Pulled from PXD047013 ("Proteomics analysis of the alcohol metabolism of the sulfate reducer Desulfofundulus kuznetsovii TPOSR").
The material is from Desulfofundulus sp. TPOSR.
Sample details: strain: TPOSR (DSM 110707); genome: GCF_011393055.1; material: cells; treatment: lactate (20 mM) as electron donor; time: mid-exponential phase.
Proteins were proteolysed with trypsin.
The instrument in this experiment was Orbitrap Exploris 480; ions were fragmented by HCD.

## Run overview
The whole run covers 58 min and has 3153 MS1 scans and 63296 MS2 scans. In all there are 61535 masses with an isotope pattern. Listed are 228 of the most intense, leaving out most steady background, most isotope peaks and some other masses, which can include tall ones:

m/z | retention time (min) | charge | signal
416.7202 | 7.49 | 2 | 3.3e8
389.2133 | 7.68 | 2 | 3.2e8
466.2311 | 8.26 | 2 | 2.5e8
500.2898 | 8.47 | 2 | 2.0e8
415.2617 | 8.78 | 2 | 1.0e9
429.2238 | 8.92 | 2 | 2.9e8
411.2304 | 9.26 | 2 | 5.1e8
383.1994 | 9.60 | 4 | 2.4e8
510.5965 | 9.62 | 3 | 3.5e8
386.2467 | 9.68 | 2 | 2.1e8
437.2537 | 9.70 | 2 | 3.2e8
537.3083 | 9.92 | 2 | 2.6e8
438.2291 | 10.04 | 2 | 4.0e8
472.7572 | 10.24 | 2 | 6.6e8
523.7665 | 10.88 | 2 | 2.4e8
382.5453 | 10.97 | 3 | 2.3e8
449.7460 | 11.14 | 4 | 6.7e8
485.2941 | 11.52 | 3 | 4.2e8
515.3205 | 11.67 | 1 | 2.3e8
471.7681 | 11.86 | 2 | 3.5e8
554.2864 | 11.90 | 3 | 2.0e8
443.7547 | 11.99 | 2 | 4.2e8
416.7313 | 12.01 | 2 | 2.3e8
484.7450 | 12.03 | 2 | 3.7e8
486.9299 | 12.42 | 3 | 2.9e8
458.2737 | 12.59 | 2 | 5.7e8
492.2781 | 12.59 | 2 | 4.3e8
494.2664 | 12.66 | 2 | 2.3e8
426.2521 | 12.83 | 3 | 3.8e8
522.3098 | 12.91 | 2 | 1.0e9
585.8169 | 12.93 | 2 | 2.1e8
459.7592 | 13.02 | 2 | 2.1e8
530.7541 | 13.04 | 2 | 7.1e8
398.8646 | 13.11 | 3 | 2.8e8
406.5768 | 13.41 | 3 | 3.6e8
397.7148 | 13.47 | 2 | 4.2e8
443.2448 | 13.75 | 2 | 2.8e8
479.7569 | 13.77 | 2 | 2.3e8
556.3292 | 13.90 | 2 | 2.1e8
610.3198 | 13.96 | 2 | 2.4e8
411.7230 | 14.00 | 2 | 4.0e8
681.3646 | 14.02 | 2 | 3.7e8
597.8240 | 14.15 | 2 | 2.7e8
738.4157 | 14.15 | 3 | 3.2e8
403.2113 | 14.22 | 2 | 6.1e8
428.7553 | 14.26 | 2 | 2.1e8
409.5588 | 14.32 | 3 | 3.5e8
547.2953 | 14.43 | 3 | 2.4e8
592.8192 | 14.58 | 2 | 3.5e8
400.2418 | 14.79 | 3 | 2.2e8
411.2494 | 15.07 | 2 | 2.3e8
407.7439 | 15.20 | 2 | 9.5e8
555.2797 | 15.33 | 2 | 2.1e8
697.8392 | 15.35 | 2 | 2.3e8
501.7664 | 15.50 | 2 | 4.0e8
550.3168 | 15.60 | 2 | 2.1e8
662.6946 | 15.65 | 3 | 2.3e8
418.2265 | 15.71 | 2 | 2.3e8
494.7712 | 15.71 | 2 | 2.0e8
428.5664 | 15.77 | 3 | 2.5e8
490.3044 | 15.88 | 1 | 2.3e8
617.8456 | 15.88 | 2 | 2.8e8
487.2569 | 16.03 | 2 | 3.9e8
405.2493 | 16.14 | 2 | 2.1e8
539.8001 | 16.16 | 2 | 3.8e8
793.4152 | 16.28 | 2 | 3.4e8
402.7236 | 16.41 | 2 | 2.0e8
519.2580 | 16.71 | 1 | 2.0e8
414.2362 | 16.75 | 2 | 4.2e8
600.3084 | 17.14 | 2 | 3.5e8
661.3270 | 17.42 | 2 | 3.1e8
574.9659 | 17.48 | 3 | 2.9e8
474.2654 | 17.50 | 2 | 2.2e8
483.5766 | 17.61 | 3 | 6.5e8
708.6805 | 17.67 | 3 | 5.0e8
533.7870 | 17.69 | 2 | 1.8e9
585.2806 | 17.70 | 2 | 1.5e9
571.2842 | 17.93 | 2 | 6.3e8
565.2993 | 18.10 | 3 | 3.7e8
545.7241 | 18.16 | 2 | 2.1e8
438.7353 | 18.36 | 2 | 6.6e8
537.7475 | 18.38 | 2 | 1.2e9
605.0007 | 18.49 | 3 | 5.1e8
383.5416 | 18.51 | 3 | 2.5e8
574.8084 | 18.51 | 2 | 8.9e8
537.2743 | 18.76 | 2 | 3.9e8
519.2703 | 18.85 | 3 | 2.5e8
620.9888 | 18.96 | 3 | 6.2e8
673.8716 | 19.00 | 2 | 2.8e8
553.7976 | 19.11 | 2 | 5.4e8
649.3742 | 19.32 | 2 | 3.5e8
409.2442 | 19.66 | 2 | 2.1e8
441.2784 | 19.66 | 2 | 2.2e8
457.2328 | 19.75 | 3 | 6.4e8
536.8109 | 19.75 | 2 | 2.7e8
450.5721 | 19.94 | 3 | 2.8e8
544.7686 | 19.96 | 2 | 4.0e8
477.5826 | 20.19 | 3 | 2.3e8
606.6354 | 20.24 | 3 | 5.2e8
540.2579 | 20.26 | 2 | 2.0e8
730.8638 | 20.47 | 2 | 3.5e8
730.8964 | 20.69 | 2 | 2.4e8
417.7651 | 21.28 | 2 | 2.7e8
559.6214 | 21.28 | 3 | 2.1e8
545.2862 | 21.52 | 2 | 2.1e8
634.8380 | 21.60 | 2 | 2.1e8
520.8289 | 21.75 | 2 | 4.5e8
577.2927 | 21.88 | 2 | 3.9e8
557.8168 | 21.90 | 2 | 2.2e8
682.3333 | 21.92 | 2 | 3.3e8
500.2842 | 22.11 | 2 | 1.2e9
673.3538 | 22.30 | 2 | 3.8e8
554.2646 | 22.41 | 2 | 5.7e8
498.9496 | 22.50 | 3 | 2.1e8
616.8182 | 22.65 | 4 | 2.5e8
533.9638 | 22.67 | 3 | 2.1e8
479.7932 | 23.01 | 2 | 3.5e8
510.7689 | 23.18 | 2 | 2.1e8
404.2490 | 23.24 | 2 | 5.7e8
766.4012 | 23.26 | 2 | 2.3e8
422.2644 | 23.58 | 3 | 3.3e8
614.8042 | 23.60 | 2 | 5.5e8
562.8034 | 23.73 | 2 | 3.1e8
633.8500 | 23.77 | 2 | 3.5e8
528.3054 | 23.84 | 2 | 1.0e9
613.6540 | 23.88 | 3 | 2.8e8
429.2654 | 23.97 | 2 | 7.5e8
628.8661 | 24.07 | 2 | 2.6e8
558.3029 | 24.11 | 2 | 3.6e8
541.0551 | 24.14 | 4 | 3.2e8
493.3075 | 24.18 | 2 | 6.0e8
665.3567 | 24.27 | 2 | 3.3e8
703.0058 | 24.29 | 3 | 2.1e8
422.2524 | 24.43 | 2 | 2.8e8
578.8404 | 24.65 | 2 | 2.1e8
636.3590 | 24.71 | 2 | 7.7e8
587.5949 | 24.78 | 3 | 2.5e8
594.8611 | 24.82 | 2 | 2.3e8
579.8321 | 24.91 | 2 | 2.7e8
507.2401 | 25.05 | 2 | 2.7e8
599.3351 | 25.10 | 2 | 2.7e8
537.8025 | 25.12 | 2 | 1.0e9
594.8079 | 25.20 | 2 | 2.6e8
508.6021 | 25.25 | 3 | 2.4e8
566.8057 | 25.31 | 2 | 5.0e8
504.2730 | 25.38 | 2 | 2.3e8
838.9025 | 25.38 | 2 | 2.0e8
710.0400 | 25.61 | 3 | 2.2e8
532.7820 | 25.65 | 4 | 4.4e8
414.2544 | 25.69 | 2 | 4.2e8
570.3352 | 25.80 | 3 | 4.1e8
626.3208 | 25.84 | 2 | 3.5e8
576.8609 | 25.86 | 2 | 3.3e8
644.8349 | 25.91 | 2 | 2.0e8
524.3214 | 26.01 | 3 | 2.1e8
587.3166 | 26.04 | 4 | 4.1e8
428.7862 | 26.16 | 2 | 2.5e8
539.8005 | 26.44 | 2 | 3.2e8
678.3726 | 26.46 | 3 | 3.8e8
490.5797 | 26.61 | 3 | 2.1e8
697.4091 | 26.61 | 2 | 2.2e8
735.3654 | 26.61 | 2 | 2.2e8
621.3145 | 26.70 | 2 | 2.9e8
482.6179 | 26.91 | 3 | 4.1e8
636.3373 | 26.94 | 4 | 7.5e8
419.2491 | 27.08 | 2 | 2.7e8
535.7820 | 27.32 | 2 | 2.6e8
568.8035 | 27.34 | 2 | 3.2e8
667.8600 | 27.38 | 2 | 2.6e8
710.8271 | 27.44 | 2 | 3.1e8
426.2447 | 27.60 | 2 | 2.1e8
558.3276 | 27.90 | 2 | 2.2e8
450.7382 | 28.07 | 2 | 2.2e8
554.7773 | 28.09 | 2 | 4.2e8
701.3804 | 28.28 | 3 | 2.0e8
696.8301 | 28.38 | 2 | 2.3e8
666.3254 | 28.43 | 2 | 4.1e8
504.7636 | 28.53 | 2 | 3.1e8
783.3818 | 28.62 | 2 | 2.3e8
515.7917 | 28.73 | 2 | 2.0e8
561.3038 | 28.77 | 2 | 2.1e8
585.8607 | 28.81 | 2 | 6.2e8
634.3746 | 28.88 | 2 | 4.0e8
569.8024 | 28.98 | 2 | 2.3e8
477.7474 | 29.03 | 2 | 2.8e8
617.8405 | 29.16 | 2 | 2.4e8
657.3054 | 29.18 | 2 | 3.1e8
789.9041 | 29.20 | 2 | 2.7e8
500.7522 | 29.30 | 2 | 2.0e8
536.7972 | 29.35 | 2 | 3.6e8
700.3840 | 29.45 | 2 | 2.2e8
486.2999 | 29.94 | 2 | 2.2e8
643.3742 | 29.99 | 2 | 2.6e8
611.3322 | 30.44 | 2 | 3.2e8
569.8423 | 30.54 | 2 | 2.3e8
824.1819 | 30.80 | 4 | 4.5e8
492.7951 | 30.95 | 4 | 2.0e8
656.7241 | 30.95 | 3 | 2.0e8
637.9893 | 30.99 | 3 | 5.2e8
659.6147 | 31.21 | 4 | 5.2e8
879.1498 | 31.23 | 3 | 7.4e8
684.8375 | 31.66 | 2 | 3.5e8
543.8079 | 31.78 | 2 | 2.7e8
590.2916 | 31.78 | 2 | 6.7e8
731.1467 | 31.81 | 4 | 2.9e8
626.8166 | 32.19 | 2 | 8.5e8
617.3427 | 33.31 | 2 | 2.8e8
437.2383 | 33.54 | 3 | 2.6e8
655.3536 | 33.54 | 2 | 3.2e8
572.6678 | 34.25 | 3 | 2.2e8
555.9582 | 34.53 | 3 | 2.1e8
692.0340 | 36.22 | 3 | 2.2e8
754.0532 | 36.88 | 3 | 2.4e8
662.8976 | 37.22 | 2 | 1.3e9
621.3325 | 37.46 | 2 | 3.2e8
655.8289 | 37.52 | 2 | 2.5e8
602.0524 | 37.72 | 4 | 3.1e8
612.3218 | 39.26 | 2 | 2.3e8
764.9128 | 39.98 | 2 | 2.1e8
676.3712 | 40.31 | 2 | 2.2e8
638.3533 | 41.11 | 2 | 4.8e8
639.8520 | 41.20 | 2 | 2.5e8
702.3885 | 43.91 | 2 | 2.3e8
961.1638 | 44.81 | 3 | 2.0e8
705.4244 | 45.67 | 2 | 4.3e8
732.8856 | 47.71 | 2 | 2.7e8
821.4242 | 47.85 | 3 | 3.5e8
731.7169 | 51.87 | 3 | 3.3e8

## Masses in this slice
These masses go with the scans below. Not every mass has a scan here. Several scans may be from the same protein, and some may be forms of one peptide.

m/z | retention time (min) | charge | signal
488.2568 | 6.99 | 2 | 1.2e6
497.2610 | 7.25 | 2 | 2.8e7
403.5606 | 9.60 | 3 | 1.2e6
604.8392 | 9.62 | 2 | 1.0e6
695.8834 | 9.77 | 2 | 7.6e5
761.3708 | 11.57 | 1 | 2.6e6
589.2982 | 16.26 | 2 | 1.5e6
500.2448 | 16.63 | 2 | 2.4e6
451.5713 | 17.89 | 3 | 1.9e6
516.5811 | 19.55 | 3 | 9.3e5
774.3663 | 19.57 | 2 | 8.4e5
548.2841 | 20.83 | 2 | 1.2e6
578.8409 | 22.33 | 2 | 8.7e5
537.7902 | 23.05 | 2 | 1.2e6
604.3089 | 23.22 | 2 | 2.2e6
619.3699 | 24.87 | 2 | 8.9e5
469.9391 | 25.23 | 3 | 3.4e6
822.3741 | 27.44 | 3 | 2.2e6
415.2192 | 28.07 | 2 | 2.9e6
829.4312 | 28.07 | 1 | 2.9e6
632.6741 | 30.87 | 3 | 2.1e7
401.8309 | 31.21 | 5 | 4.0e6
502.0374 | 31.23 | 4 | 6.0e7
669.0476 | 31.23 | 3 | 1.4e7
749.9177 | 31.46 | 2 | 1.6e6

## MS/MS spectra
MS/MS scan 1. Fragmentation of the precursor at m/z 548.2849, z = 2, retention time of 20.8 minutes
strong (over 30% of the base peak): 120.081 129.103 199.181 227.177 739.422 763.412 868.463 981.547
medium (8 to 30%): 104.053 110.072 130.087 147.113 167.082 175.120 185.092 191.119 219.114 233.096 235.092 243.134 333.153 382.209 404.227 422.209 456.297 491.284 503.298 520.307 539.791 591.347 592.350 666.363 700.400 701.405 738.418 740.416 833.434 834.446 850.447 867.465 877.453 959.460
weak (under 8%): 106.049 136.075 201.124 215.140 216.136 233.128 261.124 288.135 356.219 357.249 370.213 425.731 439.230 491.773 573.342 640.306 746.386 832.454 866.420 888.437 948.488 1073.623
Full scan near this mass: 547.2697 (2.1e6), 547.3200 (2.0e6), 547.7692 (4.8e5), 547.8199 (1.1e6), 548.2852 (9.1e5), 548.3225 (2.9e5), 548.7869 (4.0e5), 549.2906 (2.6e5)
Sequences that fit: {"FANPYVASAR": "99%"}
Fragment matches: y7 = 763.412, Imm-F = 120.081, b2 = 219.114, a2 = 191.119, y8 = 877.453, y5 = 503.298, y6 = 666.363, y4 = 404.227, y7^2 = 382.209, y1 = 175.120, b3 = 333.153, y7-NH3 = 746.386, Imm-Y = 136.075, y8^2 = 439.230, y9 = 948.488

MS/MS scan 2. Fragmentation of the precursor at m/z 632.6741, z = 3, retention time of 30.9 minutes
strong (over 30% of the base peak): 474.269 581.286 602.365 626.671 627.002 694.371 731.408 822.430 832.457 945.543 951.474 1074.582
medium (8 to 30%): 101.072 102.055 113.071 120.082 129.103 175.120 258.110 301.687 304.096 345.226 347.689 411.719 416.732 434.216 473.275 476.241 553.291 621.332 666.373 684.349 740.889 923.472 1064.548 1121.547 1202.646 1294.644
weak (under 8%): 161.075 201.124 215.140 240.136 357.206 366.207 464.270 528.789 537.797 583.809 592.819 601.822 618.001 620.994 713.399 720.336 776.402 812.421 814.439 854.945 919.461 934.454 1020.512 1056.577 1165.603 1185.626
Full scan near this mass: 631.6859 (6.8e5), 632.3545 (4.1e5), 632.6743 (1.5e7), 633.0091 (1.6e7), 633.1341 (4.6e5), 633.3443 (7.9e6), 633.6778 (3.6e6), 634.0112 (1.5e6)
Sequences that fit: {"GATSLTYKELINSLEEK": "25%", "TKFVTMNEIAERLESK": "10%", "something else": "65%"}
Fragment matches, taking the likeliest candidate: y7 = 832.457, b9 = 951.474, parent-NH3^3 = 627.002, b8 = 822.430, y8 = 945.543, parent-H2O^3 = 626.671, y9 = 1074.582, y8^2 = 473.275, y7^2 = 416.732, y1-H2O = 129.103, Imm-E = 102.055, a2 = 101.072, b9^2 = 476.241, b10 = 1064.548, y10 = 1202.646, b8^2 = 411.719, y9^2 = 537.797, b9-NH3 = 934.454, y10-NH3 = 1185.626, y10-H2O^2 = 592.819, y9-H2O^2 = 528.789, y9-H2O = 1056.577, LT internal = 215.140, y7-H2O = 814.439, y8-H2O^2 = 464.270, SL internal = 201.124

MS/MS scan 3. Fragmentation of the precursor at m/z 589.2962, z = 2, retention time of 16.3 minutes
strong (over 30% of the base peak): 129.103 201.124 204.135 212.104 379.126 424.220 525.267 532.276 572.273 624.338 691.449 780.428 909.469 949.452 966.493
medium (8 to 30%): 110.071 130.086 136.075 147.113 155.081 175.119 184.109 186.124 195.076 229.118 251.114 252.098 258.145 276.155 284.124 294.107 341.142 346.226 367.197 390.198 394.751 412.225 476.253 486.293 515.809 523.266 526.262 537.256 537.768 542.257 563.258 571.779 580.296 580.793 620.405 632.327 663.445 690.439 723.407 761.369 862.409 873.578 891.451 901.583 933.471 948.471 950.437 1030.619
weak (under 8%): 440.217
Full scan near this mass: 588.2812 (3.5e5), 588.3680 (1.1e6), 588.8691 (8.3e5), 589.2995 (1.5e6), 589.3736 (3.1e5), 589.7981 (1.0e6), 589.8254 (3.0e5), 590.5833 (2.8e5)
Sequences that fit: {"NPGEGVVTGYGK": "99%"}
Fragment matches: y6 = 624.338, y11^2 = 532.276, VT internal = 201.124, y8 = 780.428, y10 = 966.493, y5 = 525.267, y9 = 909.469, b2 = 212.104, y2 = 204.135, y4 = 424.220, y1-H2O = 129.103, y1 = 147.113, a2 = 184.109, y7 = 723.407, y11-H2O^2 = 523.266, b2-NH3 = 195.076, parent-H2O^2 = 580.296, Imm-Y = 136.075, y1-NH3 = 130.086, y3 = 367.197, PGE internal = 284.124, b3-NH3 = 252.098, VTG internal = 258.145, PG internal = 155.081, y2-H2O = 186.124, b3-H2O = 251.114, PGEGV internal = 440.217

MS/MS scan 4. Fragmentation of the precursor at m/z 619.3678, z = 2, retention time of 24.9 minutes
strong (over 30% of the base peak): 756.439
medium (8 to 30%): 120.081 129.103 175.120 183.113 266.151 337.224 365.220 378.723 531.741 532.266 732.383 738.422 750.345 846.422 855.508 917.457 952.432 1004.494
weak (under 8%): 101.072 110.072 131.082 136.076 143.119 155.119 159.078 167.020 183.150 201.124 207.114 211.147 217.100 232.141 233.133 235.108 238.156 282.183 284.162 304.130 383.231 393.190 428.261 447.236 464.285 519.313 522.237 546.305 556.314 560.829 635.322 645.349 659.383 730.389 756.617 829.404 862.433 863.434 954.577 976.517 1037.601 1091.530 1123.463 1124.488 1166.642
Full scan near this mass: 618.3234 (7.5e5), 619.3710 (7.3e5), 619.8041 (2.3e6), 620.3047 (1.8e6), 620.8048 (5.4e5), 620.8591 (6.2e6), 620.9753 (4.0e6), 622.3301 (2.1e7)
Sequences that fit: {"VTT(-h2o)VVPIVGAGSR": "85%", "something else": "15%"}
Fragment matches: y8 = 756.439, y8^2 = 378.723, y9 = 855.508, b4-H2O = 365.220, b2-H2O = 183.113, b3-H2O = 266.151, y1 = 175.120, y8-H2O = 738.422, y6 = 546.305, T(-h2o)VV internal = 282.183, b5-H2O = 464.285, b4 = 383.231, y5 = 447.236, y12-H2O^2 = 560.829, y10 = 954.577, y11^2 = 519.313, b3 = 284.162, PI internal = 211.147, b2 = 201.124, y7 = 659.383, PI-CO internal = 183.150, y9^2 = 428.261

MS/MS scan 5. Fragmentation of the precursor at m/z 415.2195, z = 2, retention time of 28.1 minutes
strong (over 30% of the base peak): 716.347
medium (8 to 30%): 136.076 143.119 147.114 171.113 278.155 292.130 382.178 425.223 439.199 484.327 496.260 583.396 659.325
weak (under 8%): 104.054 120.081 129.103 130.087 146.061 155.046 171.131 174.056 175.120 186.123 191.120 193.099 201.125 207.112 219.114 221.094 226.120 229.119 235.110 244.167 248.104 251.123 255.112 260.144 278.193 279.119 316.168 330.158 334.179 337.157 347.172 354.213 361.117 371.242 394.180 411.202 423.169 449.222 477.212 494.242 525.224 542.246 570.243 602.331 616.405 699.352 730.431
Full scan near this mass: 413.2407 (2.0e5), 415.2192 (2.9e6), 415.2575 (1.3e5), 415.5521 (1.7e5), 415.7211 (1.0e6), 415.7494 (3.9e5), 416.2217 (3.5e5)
Sequences that fit: {"LGYAFMK": "99%"}
Fragment matches: y6 = 716.347, Imm-Y = 136.076, y5 = 659.325, y4 = 496.260, y3 = 425.223, y2 = 278.155, GYA internal = 292.130, y1 = 147.114, b2 = 171.113, a2 = 143.119, GYAF internal = 439.199, YAF internal = 382.178, y1-H2O = 129.103, Imm-F = 120.081, GY internal = 221.094, YA internal = 235.110, y1-NH3 = 130.087, FM-CO internal = 251.123, Imm-M = 104.054, AF internal = 219.114, y2-H2O = 260.144, GY-CO internal = 193.099, FM internal = 279.119, AF-CO internal = 191.120, b3-H2O = 316.168, YA-CO internal = 207.112, b3 = 334.179

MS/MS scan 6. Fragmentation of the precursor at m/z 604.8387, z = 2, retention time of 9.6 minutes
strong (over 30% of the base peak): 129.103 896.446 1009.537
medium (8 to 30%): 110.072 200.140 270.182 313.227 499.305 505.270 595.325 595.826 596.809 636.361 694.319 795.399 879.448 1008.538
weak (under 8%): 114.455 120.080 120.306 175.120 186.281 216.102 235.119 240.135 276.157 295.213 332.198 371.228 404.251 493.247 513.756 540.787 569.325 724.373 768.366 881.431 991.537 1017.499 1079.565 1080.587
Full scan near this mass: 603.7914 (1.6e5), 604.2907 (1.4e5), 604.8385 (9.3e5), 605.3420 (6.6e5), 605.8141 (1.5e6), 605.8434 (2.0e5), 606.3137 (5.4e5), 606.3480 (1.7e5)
Sequences that fit: {"AKLTAEYREK": "99%"}
Fragment matches: y1-H2O = 129.103, y8 = 1009.537, y7 = 896.446, b2 = 200.140, y6 = 795.399, parent-H2O^2 = 595.826, y8^2 = 505.270, y4 = 595.325, b3 = 313.227, b3-H2O = 295.213, y5 = 724.373, y9^2 = 569.325, y2 = 276.157, y8-H2O = 991.537

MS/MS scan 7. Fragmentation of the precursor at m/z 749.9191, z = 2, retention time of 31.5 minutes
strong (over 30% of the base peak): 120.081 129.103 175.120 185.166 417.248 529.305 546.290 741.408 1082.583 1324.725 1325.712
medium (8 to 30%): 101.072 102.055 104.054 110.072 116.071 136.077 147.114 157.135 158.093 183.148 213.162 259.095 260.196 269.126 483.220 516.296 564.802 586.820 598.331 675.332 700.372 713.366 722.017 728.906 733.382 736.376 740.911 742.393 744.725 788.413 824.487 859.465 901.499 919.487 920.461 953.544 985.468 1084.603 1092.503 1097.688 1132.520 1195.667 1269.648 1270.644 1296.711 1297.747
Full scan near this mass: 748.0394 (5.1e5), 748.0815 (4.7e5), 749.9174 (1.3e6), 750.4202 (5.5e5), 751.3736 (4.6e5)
Sequences that fit: {"VLNDRLLEELER": "99%"}
Fragment matches: y8^2 = 529.305, y1 = 175.120, parent-NH3^2 = 741.408, b11 = 1324.725, y3 = 417.248, y4 = 546.290, a2 = 185.166, b9 = 1082.583, y7 = 901.499, b8 = 953.544, y6 = 788.413, b10 = 1195.667, y10-NH3 M+1 = 1270.644, y10-NH3 = 1269.648, b2 = 213.162, parent-H2O^2 = 740.911, b5 = 598.331, y5 = 675.332, a11 = 1296.711, y9^2 = 586.820, y11^2 = 700.372, y1-NH3 = 158.093, b7 = 824.487, EE internal = 259.095, Imm-E = 102.055

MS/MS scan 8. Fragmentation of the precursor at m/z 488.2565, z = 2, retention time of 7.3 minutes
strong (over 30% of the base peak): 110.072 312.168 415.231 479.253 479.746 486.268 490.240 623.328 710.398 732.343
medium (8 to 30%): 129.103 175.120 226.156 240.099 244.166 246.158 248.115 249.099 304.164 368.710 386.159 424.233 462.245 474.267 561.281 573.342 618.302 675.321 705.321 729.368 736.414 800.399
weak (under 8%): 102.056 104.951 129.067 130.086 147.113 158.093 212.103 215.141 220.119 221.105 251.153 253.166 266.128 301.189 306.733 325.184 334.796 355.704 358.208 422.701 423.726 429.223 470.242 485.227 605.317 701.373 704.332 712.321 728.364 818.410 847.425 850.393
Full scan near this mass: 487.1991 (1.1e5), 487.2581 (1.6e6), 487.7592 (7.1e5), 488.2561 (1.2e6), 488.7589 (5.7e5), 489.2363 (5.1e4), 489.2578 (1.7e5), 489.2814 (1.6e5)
Sequences that fit: {"(pyro)-EQIHAGGGPK": "70%", "something else": "30%"}
Fragment matches: y6 = 486.268, y7^2 = 312.168, y7 = 623.328, Imm-H = 110.072, parent-NH3^2 = 479.746, y5 = 415.231, b8 = 732.343, b4 = 490.240, parent-H2O^2 = 479.253, a4 = 462.245, b2 = 240.099, y1-H2O = 129.103, y8^2 = 368.710, b5 = 561.281, y8 = 736.414, y2 = 244.166, b7 = 675.321, b6 = 618.302, y2-H2O = 226.156, y3 = 301.189, AG internal = 129.067, y1 = 147.113, HAG internal = 266.128, y4 = 358.208, a3 = 325.184, Imm-E = 102.056, IH internal = 251.153, a2 = 212.103, y1-NH3 = 130.086

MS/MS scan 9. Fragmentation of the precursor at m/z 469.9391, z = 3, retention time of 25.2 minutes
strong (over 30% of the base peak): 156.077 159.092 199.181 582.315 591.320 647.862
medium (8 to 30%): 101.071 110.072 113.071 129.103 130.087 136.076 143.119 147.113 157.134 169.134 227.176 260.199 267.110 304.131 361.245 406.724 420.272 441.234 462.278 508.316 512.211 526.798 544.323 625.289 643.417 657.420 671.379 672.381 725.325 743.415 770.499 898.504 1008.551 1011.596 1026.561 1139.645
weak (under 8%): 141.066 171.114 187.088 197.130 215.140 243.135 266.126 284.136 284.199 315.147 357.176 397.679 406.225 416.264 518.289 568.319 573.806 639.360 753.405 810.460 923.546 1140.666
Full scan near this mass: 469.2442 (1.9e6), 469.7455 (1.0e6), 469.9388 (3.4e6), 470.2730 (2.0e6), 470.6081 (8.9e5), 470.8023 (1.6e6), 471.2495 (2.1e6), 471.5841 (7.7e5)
Sequences that fit: {"LLEELERLKQH": "99%"}
Fragment matches: y9^2 = 591.320, a2 = 199.181, y1 = 156.077, y10^2 = 647.862, y9-H2O^2 = 582.315, y8^2 = 526.798, Imm-H = 110.072, b2 = 227.176, y2-NH3 = 267.110, y7^2 = 462.278, Imm-Q = 101.071, LE internal = 243.135, y2-H2O = 266.126, y8-NH3^2 = 518.289, y6 = 810.460, LE-CO internal = 215.140, y7 = 923.546, y2 = 284.136

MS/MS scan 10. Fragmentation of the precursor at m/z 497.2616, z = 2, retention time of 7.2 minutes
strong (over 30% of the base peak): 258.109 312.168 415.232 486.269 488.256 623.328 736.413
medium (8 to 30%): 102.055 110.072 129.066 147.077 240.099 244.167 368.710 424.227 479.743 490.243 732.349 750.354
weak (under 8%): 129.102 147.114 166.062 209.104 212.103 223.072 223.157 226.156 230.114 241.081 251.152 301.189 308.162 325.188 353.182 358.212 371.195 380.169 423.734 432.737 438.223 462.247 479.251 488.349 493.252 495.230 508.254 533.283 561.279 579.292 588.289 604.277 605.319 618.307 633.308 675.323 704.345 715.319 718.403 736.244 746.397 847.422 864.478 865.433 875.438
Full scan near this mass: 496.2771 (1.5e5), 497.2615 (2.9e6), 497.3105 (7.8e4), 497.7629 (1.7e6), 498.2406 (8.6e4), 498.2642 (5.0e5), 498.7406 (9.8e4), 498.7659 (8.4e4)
Sequences that fit: {"EQIHAGGGPK": "99%"}
Fragment matches: parent-H2O^2 = 488.256, y7 = 623.328, y6 = 486.269, y8 = 736.413, y7^2 = 312.168, b2 = 258.109, y5 = 415.232, Imm-H = 110.072, b2-H2O = 240.099, y8^2 = 368.710, AG internal = 129.066, b8-H2O = 732.349, y9-NH3^2 = 424.227, b4-H2O = 490.243, a1 = 102.055, b8 = 750.354, y2 = 244.167, b2-NH3 = 241.081, y1-H2O = 129.102, b4 = 508.254, y3 = 301.189, b5-H2O = 561.279, GGP internal = 212.103, y4 = 358.212, y2-H2O = 226.156, y9^2 = 432.737, b3 = 371.195, b3-H2O = 353.182, a2 = 230.114, IH internal = 251.152, HA internal = 209.104, b5 = 579.292, y1 = 147.114, b7-H2O = 675.323, IH-CO internal = 223.157, y9 = 864.478, b6-H2O = 618.307

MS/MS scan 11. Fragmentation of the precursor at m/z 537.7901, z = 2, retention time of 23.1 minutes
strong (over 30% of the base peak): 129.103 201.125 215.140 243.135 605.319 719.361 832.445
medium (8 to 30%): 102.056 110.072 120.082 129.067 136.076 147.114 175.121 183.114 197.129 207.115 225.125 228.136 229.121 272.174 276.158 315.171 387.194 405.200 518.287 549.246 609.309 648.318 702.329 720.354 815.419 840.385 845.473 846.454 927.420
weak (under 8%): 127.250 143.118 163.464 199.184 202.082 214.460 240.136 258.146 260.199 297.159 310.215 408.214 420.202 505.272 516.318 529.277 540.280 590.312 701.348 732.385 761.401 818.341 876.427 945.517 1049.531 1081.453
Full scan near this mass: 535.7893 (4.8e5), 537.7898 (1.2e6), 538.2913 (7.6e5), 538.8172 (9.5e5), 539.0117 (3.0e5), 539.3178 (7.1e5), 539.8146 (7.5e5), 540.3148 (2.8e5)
Sequences that fit: {"ELINSLEEK": "99%"}
Fragment matches: y6 = 719.361, a2 = 215.140, y7 = 832.445, SL internal = 201.125, y5 = 605.319, b2 = 243.135, y1-H2O = 129.103, y6-NH3 = 702.329, y2 = 276.158, y3-H2O = 387.194, a1 = 102.056, y1 = 147.114, SL-H2O internal = 183.114, IN internal = 228.136, INS internal = 315.171, y3 = 405.200, y7-NH3 = 815.419, y4 = 518.287, b2-H2O = 225.125, y7-NH3^2 = 408.214, parent-NH3^2 = 529.277, y6-H2O = 701.348, y8 = 945.517, NS internal = 202.082, y2-H2O = 258.146, INS-H2O internal = 297.159

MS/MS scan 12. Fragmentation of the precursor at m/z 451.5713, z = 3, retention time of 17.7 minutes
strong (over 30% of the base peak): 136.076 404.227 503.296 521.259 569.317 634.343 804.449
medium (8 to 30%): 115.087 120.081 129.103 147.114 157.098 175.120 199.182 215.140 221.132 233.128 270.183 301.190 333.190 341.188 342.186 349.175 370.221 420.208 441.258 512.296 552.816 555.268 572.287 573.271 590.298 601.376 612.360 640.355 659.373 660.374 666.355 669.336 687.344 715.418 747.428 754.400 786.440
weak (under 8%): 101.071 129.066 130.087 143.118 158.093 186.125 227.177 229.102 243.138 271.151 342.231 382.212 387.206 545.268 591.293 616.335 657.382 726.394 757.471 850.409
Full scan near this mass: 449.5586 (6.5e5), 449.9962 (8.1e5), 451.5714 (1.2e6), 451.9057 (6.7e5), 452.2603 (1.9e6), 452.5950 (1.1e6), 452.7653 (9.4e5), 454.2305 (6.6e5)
Against scan 1, this peptide measures about 257.14 Da heavier. Shared peaks include that scan's y1, y4, y5, y6 and y7^2. Moved by the same mass: scan 1's b3 to 590.298 (b5 here).
Sequences that fit: {"EKFANPYVASAR": "99%"}
Fragment matches: y5 = 503.296, y4 = 404.227, Imm-Y = 136.076, b5 = 590.298, b5-NH3 = 573.271, y1 = 175.120, y6 = 666.355, y3 = 333.190, b6-H2O = 669.336, b5-H2O = 572.287, b6 = 687.344, Imm-F = 120.081, y1-NH3 = 158.093, b3-H2O = 387.206, b7 = 850.409, y7^2 = 382.212, b10-H2O^2 = 545.268

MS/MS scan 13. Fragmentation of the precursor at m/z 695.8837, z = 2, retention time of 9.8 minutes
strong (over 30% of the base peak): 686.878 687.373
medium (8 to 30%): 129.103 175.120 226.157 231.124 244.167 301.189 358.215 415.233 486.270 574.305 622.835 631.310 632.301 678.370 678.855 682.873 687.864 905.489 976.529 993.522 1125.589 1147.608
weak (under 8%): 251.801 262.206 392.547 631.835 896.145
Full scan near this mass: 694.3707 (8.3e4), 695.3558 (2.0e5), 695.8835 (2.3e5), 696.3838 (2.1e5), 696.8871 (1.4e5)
Compared with scan 10, the neutral mass is about 397.24 Da heavier. The peaks in common include scan 10's y2, y3, y4, y5 and y6. Shifted by that mass: scan 10's b4 to 905.489 (b7 here), b5 to 976.529 (b8 here), b8 to 1147.608 (b11 here).
Sequences that fit: {"QLREQIHAGGGPK": "99%"}
Fragment matches: parent-NH3^2 = 687.373, parent-H2O^2 = 686.878, y5 = 415.233, y6 = 486.270, y1-H2O = 129.103, b8 = 976.529, y3 = 301.189, b11^2 = 574.305, b7 = 905.489, b12^2 = 622.835, b11 = 1147.608, y2-H2O = 226.157, y2 = 244.167, y4 = 358.215, y10 = 993.522

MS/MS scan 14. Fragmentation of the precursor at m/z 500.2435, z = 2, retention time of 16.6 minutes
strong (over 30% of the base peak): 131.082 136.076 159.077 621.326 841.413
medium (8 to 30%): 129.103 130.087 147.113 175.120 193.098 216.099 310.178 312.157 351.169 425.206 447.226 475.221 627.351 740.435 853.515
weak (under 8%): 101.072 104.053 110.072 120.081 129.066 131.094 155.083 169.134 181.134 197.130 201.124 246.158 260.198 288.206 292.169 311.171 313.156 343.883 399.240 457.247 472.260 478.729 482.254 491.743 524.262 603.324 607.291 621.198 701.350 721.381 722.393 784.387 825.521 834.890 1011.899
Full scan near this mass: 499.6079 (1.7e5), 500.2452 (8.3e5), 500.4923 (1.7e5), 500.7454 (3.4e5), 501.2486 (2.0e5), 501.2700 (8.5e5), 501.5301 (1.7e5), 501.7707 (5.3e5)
Sequences that fit: {"SAGYPVDYK": "99%"}
Fragment matches: y5 = 621.326, a2 = 131.082, Imm-Y = 136.076, y7 = 841.413, b2 = 159.077, y2 = 310.178, y1-H2O = 129.103, PVD internal = 312.157, b3 = 216.099, y1 = 147.113, y3 = 425.206, y1-NH3 = 130.087, YPVD internal = 475.221, y5^2 = 311.171, y6 = 784.387, y5-H2O = 603.324, AG-CO internal = 101.072, PV-CO internal = 169.134, PV internal = 197.130, y2-H2O = 292.169, AG internal = 129.066

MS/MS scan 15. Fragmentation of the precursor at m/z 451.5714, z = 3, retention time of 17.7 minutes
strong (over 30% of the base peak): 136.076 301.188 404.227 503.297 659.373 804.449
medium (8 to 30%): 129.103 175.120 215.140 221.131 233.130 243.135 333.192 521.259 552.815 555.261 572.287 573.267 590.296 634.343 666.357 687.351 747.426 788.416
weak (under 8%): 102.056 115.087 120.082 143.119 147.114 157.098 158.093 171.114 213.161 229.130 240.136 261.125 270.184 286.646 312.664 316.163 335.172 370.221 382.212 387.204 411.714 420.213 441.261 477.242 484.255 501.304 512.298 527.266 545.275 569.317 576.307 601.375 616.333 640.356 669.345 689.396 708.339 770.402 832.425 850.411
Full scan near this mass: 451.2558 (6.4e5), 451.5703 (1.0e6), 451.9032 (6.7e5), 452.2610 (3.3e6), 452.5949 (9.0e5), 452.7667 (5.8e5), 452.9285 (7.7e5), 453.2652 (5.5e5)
The same precursor as scan 12 and at about the same time. The peaks in common include scan 12's b6, b7, y1, y3, y4, y5, y6 and y7^2.
Sequences that fit: {"EKFANPYVASAR": "99%"}
Fragment matches: y5 = 503.297, y4 = 404.227, Imm-Y = 136.076, b5 = 590.296, b5-NH3 = 573.267, y6 = 666.357, PY-CO internal = 233.130, y3 = 333.192, y1 = 175.120, b6 = 687.351, b5-H2O = 572.287, b6-H2O = 669.345, PY internal = 261.125, y7^2 = 382.212, Imm-F = 120.082, b7 = 850.411, a1 = 102.056, VA-CO internal = 143.119, y2-NH3 = 229.130, b10-H2O^2 = 545.275, b5-H2O^2 = 286.646, y3-NH3 = 316.163, y1-NH3 = 158.093, b2-H2O = 240.136, b3-H2O = 387.204, VA internal = 171.114, b6-H2O^2 = 335.172

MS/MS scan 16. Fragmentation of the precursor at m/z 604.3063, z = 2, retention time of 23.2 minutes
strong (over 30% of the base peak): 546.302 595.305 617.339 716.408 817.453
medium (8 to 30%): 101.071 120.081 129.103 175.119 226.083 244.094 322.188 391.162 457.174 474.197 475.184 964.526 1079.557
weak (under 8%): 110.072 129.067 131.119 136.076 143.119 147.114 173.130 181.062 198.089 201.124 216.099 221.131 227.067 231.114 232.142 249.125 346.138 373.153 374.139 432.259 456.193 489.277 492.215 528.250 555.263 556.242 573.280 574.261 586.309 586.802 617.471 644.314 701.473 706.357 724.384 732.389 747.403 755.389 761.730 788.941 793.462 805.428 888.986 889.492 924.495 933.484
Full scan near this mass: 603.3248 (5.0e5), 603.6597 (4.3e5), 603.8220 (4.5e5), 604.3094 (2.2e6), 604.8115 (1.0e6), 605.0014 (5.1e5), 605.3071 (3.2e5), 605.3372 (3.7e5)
Sequences that fit: {"QDFTVAGGSLGR": "90%"}
Fragment matches: y7 = 617.339, y6 = 546.302, y8 = 716.408, parent-H2O^2 = 595.305, y9 = 817.453, y10 = 964.526, b2 = 244.094, Imm-F = 120.081, b4-NH3 = 475.184, b2-H2O = 226.083, b3 = 391.162, b4-H2O = 474.197, a1 = 101.071, y1 = 175.119, y11 = 1079.557, y5 = 489.277, b2-NH3 = 227.067, a2 = 216.099, b3-NH3 = 374.139, b4 = 492.215, TV-CO internal = 173.130, AG internal = 129.067, TV internal = 201.124, b6-H2O = 644.314, b5-NH3 = 574.261, y4 = 432.259, FT-CO internal = 221.131, b3-H2O = 373.153, FT-H2O internal = 231.114, y2 = 232.142, FT internal = 249.125

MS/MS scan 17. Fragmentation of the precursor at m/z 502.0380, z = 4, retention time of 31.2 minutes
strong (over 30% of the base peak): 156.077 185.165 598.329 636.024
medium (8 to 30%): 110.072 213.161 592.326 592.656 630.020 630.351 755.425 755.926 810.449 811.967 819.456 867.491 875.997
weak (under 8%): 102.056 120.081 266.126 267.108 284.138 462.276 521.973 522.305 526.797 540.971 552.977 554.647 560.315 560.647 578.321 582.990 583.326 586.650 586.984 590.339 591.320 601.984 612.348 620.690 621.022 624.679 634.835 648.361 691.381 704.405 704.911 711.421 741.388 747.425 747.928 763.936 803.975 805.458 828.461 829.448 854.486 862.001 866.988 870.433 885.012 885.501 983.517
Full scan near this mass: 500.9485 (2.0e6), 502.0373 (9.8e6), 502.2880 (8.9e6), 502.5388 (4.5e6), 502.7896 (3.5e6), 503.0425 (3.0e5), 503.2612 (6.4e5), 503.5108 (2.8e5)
Against scan 9, this peptide measures about 597.33 Da heavier. Recurring here: that scan's y1, y2, y7^2, y8^2 and y9^2.
Sequences that fit: {"VLNDRLLEELERLKQH": "99%"}
Fragment matches: b5 = 598.329, y15^3 = 636.024, y1 = 156.077, a2 = 185.165, Imm-H = 110.072, b2 = 213.161, y7^2 = 462.276, y8^2 = 526.797, y12^3 M+1 = 522.305, y9^2 = 591.320, y13^3 M+1 = 560.647, y2-NH3 = 267.108, y12^3 = 521.973, y13^3 = 560.315, y11^2 M+1 = 704.911, y2 = 284.138, y11^2 = 704.405, y2-H2O = 266.126, Imm-E = 102.056, b6 = 711.421

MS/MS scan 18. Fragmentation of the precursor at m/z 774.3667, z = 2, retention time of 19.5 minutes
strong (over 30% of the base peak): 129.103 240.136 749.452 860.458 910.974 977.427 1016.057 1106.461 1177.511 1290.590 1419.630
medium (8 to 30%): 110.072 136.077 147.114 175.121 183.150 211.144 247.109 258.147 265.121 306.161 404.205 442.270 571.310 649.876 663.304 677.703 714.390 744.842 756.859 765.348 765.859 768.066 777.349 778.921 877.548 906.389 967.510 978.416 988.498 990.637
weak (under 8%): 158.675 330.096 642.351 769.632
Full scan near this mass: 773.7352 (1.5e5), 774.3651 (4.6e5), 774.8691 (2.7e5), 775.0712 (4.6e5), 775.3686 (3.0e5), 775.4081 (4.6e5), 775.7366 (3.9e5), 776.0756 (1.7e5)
Sequences that fit: {"KEIAEAENPMEMR": "99%"}
Fragment matches: y10 = 1177.511, y9 = 1106.461, y11 = 1290.590, y8 = 977.427, b2-H2O = 240.136, y12 = 1419.630, y6 = 777.349, y5 = 663.304, y7 = 906.389, y1 = 175.121, parent-NH3^2 = 765.859, b2 = 258.147, y2 = 306.161, b5 = 571.310, b4 = 442.270, b6 = 642.351

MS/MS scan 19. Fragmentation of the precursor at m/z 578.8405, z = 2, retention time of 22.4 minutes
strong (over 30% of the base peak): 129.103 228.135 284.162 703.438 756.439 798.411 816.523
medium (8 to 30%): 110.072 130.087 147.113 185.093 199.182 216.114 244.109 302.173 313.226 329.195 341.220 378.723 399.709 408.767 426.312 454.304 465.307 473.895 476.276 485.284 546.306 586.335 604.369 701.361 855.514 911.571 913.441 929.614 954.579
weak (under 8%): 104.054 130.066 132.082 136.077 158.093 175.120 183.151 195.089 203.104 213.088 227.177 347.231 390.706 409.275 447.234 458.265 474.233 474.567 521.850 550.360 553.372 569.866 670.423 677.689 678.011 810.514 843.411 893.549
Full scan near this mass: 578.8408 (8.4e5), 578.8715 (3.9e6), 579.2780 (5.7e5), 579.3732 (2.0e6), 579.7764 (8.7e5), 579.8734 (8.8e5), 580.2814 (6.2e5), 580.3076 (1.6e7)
Relative to scan 4, this peptide measures about 81.05 Da lighter. The peaks in common include scan 4's y1, y5, y6, y8, y8^2, y9 and y10. Shifted by that mass: that scan's b3 to 203.104 (b2 here), b4 to 302.173 (b3 here).
Sequences that fit: {"TTVVPIVGAGSR": "99%"}
Fragment matches: y8 = 756.439, VGA internal = 228.135, b3-H2O = 284.162, IVGA internal = 341.220, b3 = 302.173, y8^2 = 378.723, b2-H2O = 185.093, y9 = 855.514, y6 = 546.306, y10 = 954.579, y1 = 175.120, b2 = 203.104, y5 = 447.234, y1-NH3 = 158.093

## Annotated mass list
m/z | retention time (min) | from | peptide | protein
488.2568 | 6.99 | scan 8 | (pyro)-EQIHAGGGPK (uncertain) | Propionyl-CoA carboxylase beta chain (A0A1M6BJH0), if the peptide is right
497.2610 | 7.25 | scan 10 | EQIHAGGGPK | Propionyl-CoA carboxylase beta chain (A0A1M6BJH0)
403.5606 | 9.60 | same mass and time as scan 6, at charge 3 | AKLTAEYREK | Propionyl-CoA carboxylase beta chain (A0A1M6BJH0)
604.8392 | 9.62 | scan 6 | AKLTAEYREK | Propionyl-CoA carboxylase beta chain (A0A1M6BJH0)
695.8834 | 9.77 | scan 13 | QLREQIHAGGGPK | Propionyl-CoA carboxylase beta chain (A0A1M6BJH0)
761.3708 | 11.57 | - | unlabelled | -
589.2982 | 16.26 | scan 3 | NPGEGVVTGYGK | Propionyl-CoA carboxylase beta chain (A0A1M6BJH0)
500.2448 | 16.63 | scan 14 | SAGYPVDYK | codY
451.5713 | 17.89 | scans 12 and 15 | EKFANPYVASAR | Propionyl-CoA carboxylase beta chain (A0A1M6BJH0)
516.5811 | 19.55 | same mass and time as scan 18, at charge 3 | KEIAEAENPMEMR | Propionyl-CoA carboxylase beta chain (A0A1M6BJH0)
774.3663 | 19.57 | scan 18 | KEIAEAENPMEMR | Propionyl-CoA carboxylase beta chain (A0A1M6BJH0)
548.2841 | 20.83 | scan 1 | FANPYVASAR | Propionyl-CoA carboxylase beta chain (A0A1M6BJH0)
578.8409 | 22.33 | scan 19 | TTVVPIVGAGSR | codY
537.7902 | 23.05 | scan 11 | ELINSLEEK | TIGR00269 family protein (A0A1M6IZD4)
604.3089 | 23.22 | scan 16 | QDFTVAGGSLGR | Propionyl-CoA carboxylase beta chain (A0A1M6BJH0)
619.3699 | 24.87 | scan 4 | VTT(-h2o)VVPIVGAGSR | codY
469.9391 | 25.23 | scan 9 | LLEELERLKQH | codY
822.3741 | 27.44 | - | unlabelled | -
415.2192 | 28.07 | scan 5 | LGYAFMK | codY
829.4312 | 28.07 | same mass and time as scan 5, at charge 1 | LGYAFMK | codY
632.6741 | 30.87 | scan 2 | GATSLTYKELINSLEEK (only a guess) | TIGR00269 family protein (A0A1M6IZD4), if the peptide is right
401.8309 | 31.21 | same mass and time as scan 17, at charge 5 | VLNDRLLEELERLKQH | codY
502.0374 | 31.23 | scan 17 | VLNDRLLEELERLKQH | codY
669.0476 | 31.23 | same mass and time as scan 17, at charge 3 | VLNDRLLEELERLKQH | codY
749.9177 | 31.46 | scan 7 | VLNDRLLEELER | codY

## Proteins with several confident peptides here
- Scans 1, 3, 6, 10, 12, 13, 15, 16 and 18: 8 peptides of Propionyl-CoA carboxylase beta chain (SAMN02745219_00417, A0A1M6BJH0, Desulfofundulus thermosubterraneus). These scans cover residues 12-24, 67-78, 89-100 and 439-471 of its 511 residues. Scan 8 may belong here too.
- Scans 4, 5, 7, 9, 14, 17 and 19: 7 peptides of Global transcriptional regulator CodY (codY, A0A1M6EYE4, Desulfofundulus thermosubterraneus). These scans cover residues 18-26, 50-56, 112-124 and 246-261 of its 261 residues.